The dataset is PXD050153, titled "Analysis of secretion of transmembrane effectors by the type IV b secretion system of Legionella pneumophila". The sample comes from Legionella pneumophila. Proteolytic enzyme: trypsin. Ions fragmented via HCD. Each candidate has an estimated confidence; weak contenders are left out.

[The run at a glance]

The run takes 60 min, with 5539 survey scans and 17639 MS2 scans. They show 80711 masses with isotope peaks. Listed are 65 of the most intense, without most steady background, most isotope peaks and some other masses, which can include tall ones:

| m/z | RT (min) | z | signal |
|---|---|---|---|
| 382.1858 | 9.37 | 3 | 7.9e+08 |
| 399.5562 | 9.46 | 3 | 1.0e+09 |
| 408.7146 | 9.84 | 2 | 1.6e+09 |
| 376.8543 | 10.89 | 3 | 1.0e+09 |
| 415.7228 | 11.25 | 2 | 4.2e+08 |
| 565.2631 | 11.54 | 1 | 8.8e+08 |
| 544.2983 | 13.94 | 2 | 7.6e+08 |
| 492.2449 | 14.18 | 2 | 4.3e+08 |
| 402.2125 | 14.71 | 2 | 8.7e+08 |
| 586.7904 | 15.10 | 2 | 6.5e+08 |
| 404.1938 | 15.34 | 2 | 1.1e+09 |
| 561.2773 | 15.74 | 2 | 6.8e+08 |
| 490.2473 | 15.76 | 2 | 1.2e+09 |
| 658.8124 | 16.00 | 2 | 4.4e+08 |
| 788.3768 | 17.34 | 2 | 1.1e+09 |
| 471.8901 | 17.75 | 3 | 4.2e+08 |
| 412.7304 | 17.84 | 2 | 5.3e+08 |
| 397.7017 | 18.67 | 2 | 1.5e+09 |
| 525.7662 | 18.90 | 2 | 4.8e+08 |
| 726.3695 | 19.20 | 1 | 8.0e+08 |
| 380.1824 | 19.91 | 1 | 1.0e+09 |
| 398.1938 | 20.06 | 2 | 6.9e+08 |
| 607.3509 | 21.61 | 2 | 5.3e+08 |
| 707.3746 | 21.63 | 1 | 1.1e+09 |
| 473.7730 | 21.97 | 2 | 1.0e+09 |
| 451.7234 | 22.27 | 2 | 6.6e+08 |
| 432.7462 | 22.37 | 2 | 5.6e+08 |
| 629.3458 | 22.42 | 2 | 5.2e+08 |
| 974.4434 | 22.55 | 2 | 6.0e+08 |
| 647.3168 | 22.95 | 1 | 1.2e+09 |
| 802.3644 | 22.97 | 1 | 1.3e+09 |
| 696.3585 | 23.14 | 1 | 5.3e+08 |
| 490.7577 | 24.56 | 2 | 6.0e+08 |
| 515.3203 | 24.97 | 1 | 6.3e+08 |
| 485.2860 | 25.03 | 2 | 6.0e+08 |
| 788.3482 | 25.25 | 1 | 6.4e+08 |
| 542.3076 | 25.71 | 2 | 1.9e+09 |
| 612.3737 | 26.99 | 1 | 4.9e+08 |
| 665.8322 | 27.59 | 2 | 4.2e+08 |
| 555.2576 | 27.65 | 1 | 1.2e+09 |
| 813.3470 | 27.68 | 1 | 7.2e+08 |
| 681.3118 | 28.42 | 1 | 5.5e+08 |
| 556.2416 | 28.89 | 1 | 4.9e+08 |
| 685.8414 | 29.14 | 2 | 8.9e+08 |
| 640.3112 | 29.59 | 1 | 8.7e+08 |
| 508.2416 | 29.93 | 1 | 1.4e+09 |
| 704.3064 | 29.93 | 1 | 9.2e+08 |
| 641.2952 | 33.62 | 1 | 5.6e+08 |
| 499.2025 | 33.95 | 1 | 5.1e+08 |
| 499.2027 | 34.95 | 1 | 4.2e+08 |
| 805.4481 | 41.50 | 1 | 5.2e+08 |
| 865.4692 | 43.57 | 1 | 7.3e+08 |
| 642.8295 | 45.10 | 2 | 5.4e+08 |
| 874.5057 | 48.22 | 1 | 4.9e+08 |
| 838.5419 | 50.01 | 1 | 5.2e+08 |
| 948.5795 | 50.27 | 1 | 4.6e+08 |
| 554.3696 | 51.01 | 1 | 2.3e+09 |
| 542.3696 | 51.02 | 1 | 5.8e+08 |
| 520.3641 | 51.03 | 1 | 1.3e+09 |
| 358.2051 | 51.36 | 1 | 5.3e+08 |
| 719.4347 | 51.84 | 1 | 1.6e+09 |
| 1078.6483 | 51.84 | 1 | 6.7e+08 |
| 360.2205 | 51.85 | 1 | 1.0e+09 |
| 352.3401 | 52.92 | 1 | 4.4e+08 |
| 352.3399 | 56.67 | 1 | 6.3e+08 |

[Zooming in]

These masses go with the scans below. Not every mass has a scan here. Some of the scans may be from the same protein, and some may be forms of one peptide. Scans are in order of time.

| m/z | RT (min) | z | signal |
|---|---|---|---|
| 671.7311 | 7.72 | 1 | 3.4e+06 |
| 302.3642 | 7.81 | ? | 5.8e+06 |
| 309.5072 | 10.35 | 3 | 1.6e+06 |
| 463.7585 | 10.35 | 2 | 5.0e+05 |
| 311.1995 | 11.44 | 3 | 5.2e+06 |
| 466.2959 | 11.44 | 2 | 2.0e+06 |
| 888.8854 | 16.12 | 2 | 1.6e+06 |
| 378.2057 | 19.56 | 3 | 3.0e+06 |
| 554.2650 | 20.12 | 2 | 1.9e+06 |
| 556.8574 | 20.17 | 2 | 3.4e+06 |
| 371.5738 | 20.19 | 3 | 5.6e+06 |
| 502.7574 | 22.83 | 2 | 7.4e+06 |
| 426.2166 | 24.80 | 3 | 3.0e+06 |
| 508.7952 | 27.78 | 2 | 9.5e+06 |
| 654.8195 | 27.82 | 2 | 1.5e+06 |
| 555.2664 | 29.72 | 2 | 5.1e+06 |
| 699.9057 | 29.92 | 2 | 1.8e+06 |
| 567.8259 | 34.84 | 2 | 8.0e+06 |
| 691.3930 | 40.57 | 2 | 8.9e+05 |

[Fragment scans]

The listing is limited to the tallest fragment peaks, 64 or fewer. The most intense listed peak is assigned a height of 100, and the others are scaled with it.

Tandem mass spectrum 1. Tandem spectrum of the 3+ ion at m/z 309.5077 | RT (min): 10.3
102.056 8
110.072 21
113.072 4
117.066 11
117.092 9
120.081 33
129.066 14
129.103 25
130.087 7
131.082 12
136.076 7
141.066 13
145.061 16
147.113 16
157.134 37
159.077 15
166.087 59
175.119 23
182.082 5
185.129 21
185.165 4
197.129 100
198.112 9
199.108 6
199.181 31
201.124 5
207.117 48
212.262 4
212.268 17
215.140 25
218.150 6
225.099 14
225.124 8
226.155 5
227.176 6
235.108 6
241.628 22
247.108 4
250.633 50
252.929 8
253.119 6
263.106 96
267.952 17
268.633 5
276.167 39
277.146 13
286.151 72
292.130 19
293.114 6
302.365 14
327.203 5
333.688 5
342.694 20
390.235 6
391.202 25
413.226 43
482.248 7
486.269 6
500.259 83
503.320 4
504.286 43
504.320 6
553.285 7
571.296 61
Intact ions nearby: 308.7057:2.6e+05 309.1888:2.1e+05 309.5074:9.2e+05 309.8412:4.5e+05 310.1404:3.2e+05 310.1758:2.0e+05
Top hit: ELLASHTR
Estimated confidence: confident, 99%
Source protein: Uridine kinase (udk, A0AAN5T0L4)
Fragment annotation:
  102.06 a1
  110.07 imm(H)
  131.08 internal-AS-CO
  141.07 internal-AS-H2O
  157.13 internal-LA-CO
  159.08 internal-AS
  175.12 y1
  185.13 internal-LA
  198.11 y3-H2O++
  199.18 internal-LL-CO
  207.12 y3++
  215.14 a2
  225.10 internal-SH
  225.12 b2-H2O
  227.18 internal-LL
  241.63 y4-H2O++
  250.63 y4++
  276.17 y2
  277.15 y5-H2O++
  286.15 y5++
  333.69 y6-H2O++
  342.69 y6++
  390.24 y7-H2O++
  413.23 y3
  482.25 y4-H2O
  500.26 y4
  553.29 y5-H2O
  571.30 y5

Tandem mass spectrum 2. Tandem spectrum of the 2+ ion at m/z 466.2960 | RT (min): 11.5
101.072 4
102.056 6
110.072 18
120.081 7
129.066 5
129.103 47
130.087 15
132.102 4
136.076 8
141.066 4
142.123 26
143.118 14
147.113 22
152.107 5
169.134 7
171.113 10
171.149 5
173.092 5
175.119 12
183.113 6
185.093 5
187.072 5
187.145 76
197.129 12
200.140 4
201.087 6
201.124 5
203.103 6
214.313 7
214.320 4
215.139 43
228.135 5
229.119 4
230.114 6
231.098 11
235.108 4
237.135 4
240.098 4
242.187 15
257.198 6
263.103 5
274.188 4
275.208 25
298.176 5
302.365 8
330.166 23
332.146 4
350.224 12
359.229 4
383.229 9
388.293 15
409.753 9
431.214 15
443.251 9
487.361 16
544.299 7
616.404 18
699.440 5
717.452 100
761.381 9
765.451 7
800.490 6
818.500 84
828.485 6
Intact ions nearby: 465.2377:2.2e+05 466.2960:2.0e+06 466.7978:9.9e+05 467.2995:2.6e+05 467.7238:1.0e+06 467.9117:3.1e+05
Top hit: ITTEVIKK
Estimated confidence: confident, 99%
Source protein: DUF3298/DUF4163 domain-containing protein (C3928_04285, A0A2S6F1G7)
Fragment annotation:
  102.06 imm(E)
  129.10 y1-H2O
  130.09 y1-NH3
  147.11 y1
  185.09 internal-TT-H2O
  187.15 a2
  197.13 b2-H2O
  201.12 internal-EV-CO
  203.10 internal-TT
  215.14 b2
  229.12 internal-EV
  231.10 internal-TE
  242.19 internal-IK
  257.20 y2-H2O
  275.21 y2
  298.18 b3-H2O
  330.17 internal-TEV
  332.15 internal-TTE
  350.22 y6-H2O++
  359.23 y6++
  388.29 y3
  409.75 y7++
  431.21 internal-TTEV
  443.25 internal-TEVI
  487.36 y4
  544.30 b5
  616.40 y5
  699.44 y6-H2O
  717.45 y6
  800.49 y7-H2O
  818.50 y7

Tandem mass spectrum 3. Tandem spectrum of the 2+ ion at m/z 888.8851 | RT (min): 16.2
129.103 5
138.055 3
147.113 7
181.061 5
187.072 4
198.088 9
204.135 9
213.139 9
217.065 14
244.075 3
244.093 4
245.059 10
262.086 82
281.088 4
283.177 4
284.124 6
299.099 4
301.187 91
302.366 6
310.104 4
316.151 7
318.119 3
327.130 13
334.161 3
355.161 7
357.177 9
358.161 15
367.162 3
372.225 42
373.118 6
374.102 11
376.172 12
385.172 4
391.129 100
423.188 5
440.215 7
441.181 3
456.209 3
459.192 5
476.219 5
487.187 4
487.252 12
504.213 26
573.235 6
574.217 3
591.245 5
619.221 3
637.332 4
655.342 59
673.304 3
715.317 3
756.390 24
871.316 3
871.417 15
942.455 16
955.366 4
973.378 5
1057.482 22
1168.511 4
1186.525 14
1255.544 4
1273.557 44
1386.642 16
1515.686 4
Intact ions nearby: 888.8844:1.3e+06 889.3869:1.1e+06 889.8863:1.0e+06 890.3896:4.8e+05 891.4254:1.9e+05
Top hit: M(+15.99)NELSEDADTPADAPGK
Estimated confidence: confident, 99%
Source protein: DUF3298/DUF4163 domain-containing protein (C3928_04285, A0A2S6F1G7)
Fragment annotation:
  129.10 y1-H2O
  147.11 y1
  187.07 internal-DA
  198.09 b2-CH4SO
  204.14 y2
  244.08 b2-H2O
  244.09 internal-NE
  245.06 b2-NH3
  262.09 b2
  283.18 y3-H2O
  284.12 internal-PAD
  301.19 y3
  327.13 b3-CH4SO
  355.16 internal-PADA
  357.18 internal-NEL
  372.23 y4
  373.12 b3-H2O
  374.10 b3-NH3
  385.17 internal-ADTP
  391.13 b3
  440.22 b4-CH4SO
  476.22 a4
  487.19 b4-NH3
  487.25 y5
  504.21 b4
  573.24 b5-H2O
  574.22 b5-NH3
  591.25 b5
  637.33 y7-H2O
  655.34 y7
  756.39 y8
  871.42 y9
  942.46 y10
  1057.48 y11
  1168.51 y12-H2O
  1186.53 y12
  1255.54 y13-H2O
  1273.56 y13
  1386.64 y14
  1515.69 y15

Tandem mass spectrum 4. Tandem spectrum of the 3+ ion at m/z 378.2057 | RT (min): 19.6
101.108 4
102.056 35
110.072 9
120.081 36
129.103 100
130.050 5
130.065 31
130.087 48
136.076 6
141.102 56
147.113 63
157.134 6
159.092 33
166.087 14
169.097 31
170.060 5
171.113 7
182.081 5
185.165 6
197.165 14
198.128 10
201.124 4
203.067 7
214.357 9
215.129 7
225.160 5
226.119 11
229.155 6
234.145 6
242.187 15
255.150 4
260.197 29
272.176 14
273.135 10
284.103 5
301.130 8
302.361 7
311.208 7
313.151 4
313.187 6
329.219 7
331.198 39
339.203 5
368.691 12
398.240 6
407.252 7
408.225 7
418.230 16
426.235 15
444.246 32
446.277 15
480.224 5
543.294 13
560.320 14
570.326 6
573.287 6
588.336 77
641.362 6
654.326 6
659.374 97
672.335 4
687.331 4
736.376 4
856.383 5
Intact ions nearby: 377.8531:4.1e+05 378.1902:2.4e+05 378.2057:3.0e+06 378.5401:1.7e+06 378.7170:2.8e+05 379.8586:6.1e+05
Top hit: KISDENWIK
Estimated confidence: confident, 99%
Source protein: DUF3298/DUF4163 domain-containing protein (C3928_04285, A0A2S6F1G7)
Fragment annotation:
  101.11 a1
  102.06 imm(E)
  129.10 y1-H2O
  130.09 y1-NH3
  147.11 y1
  159.09 imm(W)
  215.13 y3-NH3++
  225.16 b2-NH3
  242.19 b2
  260.20 y2
  311.21 b3-H2O
  329.22 b3
  426.24 b4-H2O
  444.25 b4
  446.28 y3
  543.29 y4-NH3
  560.32 y4
  573.29 b5
  672.34 y5-NH3
  687.33 b6
  856.38 b7-NH3

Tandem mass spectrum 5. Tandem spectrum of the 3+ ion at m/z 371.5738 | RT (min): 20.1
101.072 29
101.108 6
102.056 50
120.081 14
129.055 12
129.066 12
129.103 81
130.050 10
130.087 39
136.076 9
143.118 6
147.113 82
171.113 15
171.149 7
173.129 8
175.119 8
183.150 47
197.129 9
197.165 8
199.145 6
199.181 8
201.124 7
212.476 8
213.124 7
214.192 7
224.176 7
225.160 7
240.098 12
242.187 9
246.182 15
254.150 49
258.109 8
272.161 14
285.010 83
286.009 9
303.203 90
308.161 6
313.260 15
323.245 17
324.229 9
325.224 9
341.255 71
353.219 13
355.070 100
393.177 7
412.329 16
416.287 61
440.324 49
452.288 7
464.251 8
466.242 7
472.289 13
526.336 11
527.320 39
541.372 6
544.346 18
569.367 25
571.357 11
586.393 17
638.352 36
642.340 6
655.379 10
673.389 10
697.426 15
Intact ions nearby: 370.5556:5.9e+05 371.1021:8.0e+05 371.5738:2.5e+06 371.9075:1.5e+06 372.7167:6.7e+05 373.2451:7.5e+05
Top hit: KIVVEQLGVK
Estimated confidence: confident, 99%
Source protein: Acyl carrier protein (acpP, A0A0C9PEF6)
Fragment annotation:
  101.07 imm(Q)
  101.11 a1
  102.06 imm(E)
  129.10 y1-H2O
  130.09 y1-NH3
  143.12 internal-LG-CO
  147.11 y1
  171.11 internal-LG
  171.15 internal-VV-CO
  199.15 internal-VV
  214.19 a2
  224.18 b2-H2O
  225.16 b2-NH3
  240.10 internal-EQ-H2O
  242.19 b2
  246.18 y2
  258.11 internal-EQ
  303.20 y3
  313.26 a3
  323.25 b3-H2O
  324.23 b3-NH3
  341.26 b3
  412.33 a4
  416.29 y4
  440.32 b4
  527.32 y5-NH3
  541.37 a5
  544.35 y5
  569.37 b5
  655.38 y6-H2O
  673.39 y6
  697.43 b6

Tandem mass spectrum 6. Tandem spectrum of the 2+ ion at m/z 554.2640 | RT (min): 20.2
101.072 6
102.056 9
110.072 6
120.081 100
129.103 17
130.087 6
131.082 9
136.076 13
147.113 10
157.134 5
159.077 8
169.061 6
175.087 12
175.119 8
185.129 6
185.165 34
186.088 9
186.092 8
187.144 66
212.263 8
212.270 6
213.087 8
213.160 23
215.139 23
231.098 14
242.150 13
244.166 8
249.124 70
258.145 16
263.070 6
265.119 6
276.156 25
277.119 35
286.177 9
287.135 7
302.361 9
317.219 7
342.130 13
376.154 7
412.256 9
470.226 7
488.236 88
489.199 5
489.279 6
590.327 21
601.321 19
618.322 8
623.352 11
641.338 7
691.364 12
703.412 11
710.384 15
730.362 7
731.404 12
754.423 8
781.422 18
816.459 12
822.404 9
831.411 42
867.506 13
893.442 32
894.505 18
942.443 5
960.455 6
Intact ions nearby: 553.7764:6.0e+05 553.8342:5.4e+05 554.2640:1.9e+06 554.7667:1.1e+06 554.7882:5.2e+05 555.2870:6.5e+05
Top hit: FETEIPDEK
Estimated confidence: confident, 99%
Source protein: Acyl carrier protein (acpP, A0A0C9PEF6)
Fragment annotation:
  102.06 imm(E)
  120.08 imm(F)
  129.10 y1-H2O
  130.09 y1-NH3
  147.11 y1
  213.09 internal-PD
  231.10 internal-ET
  249.12 a2
  258.15 y2-H2O
  276.16 y2
  277.12 b2
  342.13 internal-PDE
  470.23 y4-H2O
  488.24 y4
  489.20 b4-H2O
  601.32 y5
  730.36 y6
  831.41 y7
  942.44 y8-H2O
  960.46 y8

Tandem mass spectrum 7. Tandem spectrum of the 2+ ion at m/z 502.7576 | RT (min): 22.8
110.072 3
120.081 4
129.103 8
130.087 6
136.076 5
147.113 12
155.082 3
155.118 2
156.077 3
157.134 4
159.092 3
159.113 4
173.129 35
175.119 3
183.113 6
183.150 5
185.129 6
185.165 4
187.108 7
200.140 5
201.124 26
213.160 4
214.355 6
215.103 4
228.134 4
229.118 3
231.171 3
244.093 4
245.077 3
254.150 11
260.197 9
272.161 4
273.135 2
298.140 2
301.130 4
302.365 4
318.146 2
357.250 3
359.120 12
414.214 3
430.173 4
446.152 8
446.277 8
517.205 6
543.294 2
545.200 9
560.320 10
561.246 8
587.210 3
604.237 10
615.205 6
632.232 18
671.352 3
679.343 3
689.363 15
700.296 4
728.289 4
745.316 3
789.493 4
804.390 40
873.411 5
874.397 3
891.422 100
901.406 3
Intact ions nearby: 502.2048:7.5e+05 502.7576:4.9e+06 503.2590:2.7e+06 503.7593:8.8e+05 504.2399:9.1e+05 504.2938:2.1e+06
Compared with scan 4, the neutral mass is about 128.09 Da lighter. The peaks in common include scan 4's y1, y2, y3 and y4. Shifted by that mass: that scan's b3 to 201.12 (b2 here).
Top hit: ISDENWIK
Estimated confidence: confident, 99%
Source protein: DUF3298/DUF4163 domain-containing protein (C3928_04285, A0A2S6F1G7)
Fragment annotation:
  129.10 y1-H2O
  130.09 y1-NH3
  147.11 y1
  159.09 imm(W)
  173.13 a2
  183.11 b2-H2O
  201.12 b2
  244.09 internal-EN
  245.08 internal-DE
  260.20 y2
  273.14 internal-NW-CO
  298.14 b3-H2O
  301.13 internal-NW
  359.12 internal-DEN
  414.21 internal-NWI
  430.17 internal-ENW
  446.15 internal-SDEN
  446.28 y3
  543.29 y4-NH3
  545.20 internal-DENW
  560.32 y4
  671.35 y5-H2O
  689.36 y5
  728.29 b6-NH3
  745.32 b6
  804.39 y6
  873.41 y7-H2O
  874.40 y7-NH3
  891.42 y7

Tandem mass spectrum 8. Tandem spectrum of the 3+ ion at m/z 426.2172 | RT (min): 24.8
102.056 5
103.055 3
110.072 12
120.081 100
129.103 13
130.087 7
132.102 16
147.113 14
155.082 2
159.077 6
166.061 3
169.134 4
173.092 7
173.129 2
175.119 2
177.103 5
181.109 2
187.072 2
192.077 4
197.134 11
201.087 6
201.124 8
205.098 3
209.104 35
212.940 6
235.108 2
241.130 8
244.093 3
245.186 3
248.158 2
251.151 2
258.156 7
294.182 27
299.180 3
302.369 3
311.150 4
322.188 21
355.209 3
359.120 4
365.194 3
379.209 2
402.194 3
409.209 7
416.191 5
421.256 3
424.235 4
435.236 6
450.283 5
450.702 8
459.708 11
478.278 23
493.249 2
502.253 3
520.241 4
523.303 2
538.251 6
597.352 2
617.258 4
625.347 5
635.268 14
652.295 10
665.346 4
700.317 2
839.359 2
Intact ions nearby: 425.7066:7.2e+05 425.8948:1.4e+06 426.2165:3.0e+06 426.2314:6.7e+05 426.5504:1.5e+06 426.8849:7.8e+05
Top hit: AHIVGFNEDFK
Estimated confidence: confident, 99%
Source protein: Uncharacterized protein (Q8RNN8)
Fragment annotation:
  102.06 imm(E)
  110.07 imm(H)
  120.08 imm(F)
  129.10 y1-H2O
  130.09 y1-NH3
  147.11 y1
  177.10 internal-GF-CO
  181.11 a2
  205.10 internal-GF
  209.10 b2
  244.09 internal-NE
  251.15 internal-HI
  294.18 y2
  322.19 b3
  359.12 internal-NED
  409.21 y3
  421.26 b4
  450.28 a5
  478.28 b5
  520.24 y4-H2O
  538.25 y4
  597.35 a6
  625.35 b6
  635.27 y5-NH3
  652.30 y5
  839.36 y7-NH3

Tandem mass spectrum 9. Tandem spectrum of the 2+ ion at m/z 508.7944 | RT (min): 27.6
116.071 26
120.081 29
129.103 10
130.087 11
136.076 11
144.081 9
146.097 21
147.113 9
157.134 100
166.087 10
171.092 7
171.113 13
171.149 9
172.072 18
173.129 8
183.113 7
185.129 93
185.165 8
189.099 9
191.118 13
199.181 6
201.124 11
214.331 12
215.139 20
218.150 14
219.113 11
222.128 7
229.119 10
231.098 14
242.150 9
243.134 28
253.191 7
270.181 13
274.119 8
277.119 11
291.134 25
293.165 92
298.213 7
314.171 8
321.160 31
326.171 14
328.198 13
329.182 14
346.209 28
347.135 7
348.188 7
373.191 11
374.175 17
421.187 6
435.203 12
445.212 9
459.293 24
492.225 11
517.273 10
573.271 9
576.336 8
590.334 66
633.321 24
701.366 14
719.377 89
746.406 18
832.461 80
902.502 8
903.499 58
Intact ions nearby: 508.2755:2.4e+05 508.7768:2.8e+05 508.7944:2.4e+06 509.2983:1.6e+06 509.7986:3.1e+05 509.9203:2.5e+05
Top hit: IAIEMIQAK
Estimated confidence: confident, 99%
Source protein: Uridine kinase (udk, A0AAN5T0L4)
Fragment annotation:
  129.10 y1-H2O
  130.09 y1-NH3
  147.11 y1
  157.13 a2
  185.13 b2
  201.12 y2-NH3
  215.14 internal-IE-CO
  218.15 y2
  242.15 internal-IQ
  243.13 internal-IE
  298.21 b3
  314.17 internal-AIE
  328.20 y3-H2O
  329.18 y3-NH3
  346.21 y3
  373.19 internal-MIQ
  374.18 internal-IEM
  445.21 internal-AIEM
  459.29 y4
  590.33 y5
  701.37 y6-H2O
  719.38 y6
  832.46 y7
  903.50 y8

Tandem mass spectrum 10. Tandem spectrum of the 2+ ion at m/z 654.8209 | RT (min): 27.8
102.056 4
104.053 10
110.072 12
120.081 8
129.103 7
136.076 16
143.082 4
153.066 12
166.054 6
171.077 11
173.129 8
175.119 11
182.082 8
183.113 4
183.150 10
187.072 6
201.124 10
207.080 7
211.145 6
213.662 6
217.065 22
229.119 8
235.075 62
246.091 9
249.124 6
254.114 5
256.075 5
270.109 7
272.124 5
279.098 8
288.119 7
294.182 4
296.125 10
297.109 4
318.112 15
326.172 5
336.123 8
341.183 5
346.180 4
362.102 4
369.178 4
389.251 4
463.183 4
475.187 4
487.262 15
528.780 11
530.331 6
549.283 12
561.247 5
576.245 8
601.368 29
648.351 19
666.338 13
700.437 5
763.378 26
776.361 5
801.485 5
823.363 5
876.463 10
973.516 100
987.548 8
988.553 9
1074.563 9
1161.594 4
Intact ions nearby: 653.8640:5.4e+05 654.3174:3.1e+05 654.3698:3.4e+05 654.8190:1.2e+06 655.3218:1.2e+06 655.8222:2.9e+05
Top hit: M(+15.99)STPLDVC(+57.02)LTR
Estimated confidence: confident, 99%
Source protein: Uridine kinase (udk, A0AAN5T0L4)
Fragment annotation:
  104.05 imm(M)
  171.08 b2-CH4SO
  175.12 y1
  183.15 internal-PL-CO
  201.12 internal-LD-CO
  207.08 a2
  211.15 internal-PL
  217.07 b2-H2O
  229.12 internal-LD
  235.08 b2
  272.12 b3-CH4SO
  318.11 b3-H2O
  326.17 internal-PLD
  336.12 b3
  369.18 b4-CH4SO
  389.25 y3
  487.26 y8++
  528.78 y9-H2O++
  549.28 y4
  648.35 y5
  763.38 y6
  876.46 y7
  973.52 y8
  1074.56 y9
  1161.59 y10

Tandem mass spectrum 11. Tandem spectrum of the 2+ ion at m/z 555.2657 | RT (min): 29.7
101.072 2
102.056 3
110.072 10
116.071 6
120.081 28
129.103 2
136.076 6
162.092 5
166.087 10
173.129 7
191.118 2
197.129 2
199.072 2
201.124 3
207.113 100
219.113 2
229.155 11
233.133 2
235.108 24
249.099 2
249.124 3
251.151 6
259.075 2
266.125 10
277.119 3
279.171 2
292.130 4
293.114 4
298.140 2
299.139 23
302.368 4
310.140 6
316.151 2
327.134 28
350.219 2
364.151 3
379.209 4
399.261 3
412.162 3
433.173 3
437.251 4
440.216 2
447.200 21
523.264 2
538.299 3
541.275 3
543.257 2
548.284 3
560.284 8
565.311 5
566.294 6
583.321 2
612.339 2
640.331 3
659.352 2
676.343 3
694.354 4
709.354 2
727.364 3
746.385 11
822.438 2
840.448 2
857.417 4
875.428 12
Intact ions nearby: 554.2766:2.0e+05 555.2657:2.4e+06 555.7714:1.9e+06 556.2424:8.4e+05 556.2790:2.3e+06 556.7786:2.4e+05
Top hit: SFESVIHQY
Estimated confidence: probable, 90%
Source protein: Uridine kinase (udk, A0AAN5T0L4)
Fragment annotation:
  101.07 imm(Q)
  102.06 imm(E)
  110.07 imm(H)
  120.08 imm(F)
  136.08 imm(Y)
  207.11 a2
  235.11 b2
  249.12 internal-FE-CO
  251.15 internal-IH
  266.13 internal-HQ
  277.12 internal-FE
  292.13 y2-H2O
  293.11 y2-NH3
  298.14 internal-ESV-H2O
  310.14 y2
  316.15 internal-ESV
  350.22 internal-VIH
  364.15 b3
  379.21 internal-IHQ
  433.17 b4-H2O
  437.25 internal-SVIH
  447.20 y3
  543.26 y4-NH3
  560.28 y4
  659.35 y5
  746.39 y6
  857.42 y7-H2O
  875.43 y7

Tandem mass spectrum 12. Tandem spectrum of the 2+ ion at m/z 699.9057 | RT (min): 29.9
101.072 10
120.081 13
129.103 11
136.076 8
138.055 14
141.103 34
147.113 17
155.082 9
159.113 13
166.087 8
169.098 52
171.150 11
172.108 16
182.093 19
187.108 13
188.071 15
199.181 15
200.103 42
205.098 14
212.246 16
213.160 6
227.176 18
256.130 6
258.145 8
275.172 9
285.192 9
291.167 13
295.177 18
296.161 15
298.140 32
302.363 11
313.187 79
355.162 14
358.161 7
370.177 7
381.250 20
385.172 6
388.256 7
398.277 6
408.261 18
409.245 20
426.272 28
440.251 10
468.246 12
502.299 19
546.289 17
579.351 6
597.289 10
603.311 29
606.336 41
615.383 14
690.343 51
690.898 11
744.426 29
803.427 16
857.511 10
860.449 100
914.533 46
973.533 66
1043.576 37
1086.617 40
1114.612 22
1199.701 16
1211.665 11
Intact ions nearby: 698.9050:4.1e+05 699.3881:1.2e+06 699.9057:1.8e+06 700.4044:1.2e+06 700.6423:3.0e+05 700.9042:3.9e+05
Top hit: QAIIIGISGPSASGK
Estimated confidence: confident, 99%
Source protein: Uridine kinase (udk, A0AAN5T0L4)
Fragment annotation:
  101.07 a1
  129.10 y1-H2O
  147.11 y1
  155.08 internal-GP
  172.11 a2
  182.09 b2-H2O
  187.11 y2-NH3
  199.18 internal-II-CO
  200.10 b2
  227.18 internal-II
  256.13 internal-PSA
  258.15 internal-GIS
  285.19 a3
  291.17 y3
  295.18 b3-H2O
  296.16 b3-NH3
  313.19 b3
  398.28 a4
  408.26 b4-H2O
  409.25 b4-NH3
  426.27 b4
  546.29 y6
  579.35 b6-NH3
  603.31 y7
  690.34 y8
  690.90 parent-H2O++
  803.43 y9
  860.45 y10
  973.53 y11
  1086.62 y12
  1199.70 y13
Probably co-isolated: VSPAEGIEINLQK/2 at m/z 699.39, with y2 275.17, y3 388.26, y4 502.30, y5 615.38, y6 744.43, y7 857.51, y8 914.53, y9 1043.58, y10 1114.61, y11 1211.67

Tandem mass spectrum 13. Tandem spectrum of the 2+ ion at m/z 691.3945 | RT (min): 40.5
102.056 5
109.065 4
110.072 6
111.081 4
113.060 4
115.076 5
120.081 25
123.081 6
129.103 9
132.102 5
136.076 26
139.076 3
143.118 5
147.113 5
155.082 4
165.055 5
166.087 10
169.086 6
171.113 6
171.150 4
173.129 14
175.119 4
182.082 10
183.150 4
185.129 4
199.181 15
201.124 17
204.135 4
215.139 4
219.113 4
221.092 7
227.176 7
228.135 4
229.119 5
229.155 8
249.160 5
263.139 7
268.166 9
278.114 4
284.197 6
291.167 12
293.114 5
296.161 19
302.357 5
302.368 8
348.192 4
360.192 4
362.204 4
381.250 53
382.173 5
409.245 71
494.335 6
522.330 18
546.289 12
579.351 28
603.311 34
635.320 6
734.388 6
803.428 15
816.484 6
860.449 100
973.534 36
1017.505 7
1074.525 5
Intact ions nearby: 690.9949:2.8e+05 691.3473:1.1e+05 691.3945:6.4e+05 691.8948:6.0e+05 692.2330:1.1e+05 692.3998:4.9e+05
Relative to scan 12, the neutral mass is about 17.02 Da lighter. Shared peaks include that scan's y1, y3, y6, y7, y9, y10 and y11. Moved by the same mass: that scan's b3 to 296.16, b4 to 409.25.
Top hit: (-17.03)-QAIIIGISGPSASGK
Estimated confidence: probable, 90%
Source protein: Uridine kinase (udk, A0AAN5T0L4)
Fragment annotation:
  129.10 y1-H2O
  143.12 internal-IG-CO
  147.11 y1
  155.08 a2
  171.11 internal-IG
  173.13 internal-IS-CO
  185.13 internal-AI
  199.18 internal-II-CO
  201.12 internal-IS
  204.14 y2
  227.18 internal-II
  268.17 a3
  284.20 internal-IIG
  291.17 y3
  296.16 b3
  362.20 y4
  381.25 a4
  409.25 b4
  494.34 a5
  522.33 b5
  546.29 y6
  579.35 b6
  603.31 y7
  803.43 y9
  860.45 y10
  973.53 y11

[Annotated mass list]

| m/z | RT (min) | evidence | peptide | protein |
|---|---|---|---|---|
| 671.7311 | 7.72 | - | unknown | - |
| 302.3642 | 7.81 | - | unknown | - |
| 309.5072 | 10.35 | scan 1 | ELLASHTR | udk |
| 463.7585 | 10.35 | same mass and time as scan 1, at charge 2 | ELLASHTR | udk |
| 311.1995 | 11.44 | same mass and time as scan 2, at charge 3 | ITTEVIKK | DUF3298/DUF4163 domain-containing protein (A0A2S6F1G7) |
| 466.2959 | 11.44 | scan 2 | ITTEVIKK | DUF3298/DUF4163 domain-containing protein (A0A2S6F1G7) |
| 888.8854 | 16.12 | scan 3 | M(+15.99)NELSEDADTPADAPGK | DUF3298/DUF4163 domain-containing protein (A0A2S6F1G7) |
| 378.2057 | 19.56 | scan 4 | KISDENWIK | DUF3298/DUF4163 domain-containing protein (A0A2S6F1G7) |
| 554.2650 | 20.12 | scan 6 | FETEIPDEK | acpP |
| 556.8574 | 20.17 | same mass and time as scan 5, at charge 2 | KIVVEQLGVK | acpP |
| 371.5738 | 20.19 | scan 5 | KIVVEQLGVK | acpP |
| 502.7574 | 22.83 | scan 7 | ISDENWIK | DUF3298/DUF4163 domain-containing protein (A0A2S6F1G7) |
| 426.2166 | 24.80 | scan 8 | AHIVGFNEDFK | Uncharacterized protein (Q8RNN8) |
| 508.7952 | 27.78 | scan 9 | IAIEMIQAK | udk |
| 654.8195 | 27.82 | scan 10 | M(+15.99)STPLDVC(+57.02)LTR | udk |
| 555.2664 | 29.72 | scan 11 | SFESVIHQY | udk |
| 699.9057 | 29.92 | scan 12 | QAIIIGISGPSASGK | udk |
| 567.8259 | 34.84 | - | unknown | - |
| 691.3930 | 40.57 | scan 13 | (-17.03)-QAIIIGISGPSASGK | udk |

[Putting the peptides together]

- Scans 1, 9, 10, 11, 12 and 13: 5 peptides of Uridine kinase (udk, A0AAN5T0L4). These scans cover residues 32-46, 159-169, 181-189, 220-228 and 231-238 of its 240 residues.
- Scans 2, 3, 4 and 7: 4 peptides of DUF3298/DUF4163 domain-containing protein (C3928_04285, A0A2S6F1G7). These scans cover residues 27-34, 70-86 and 162-170 of its 231 residues.
- Scans 5 and 6: 2 peptides of Acyl carrier protein (acpP, A0A0C9PEF6). These scans cover residues 10-19 and 51-59 of its 82 residues.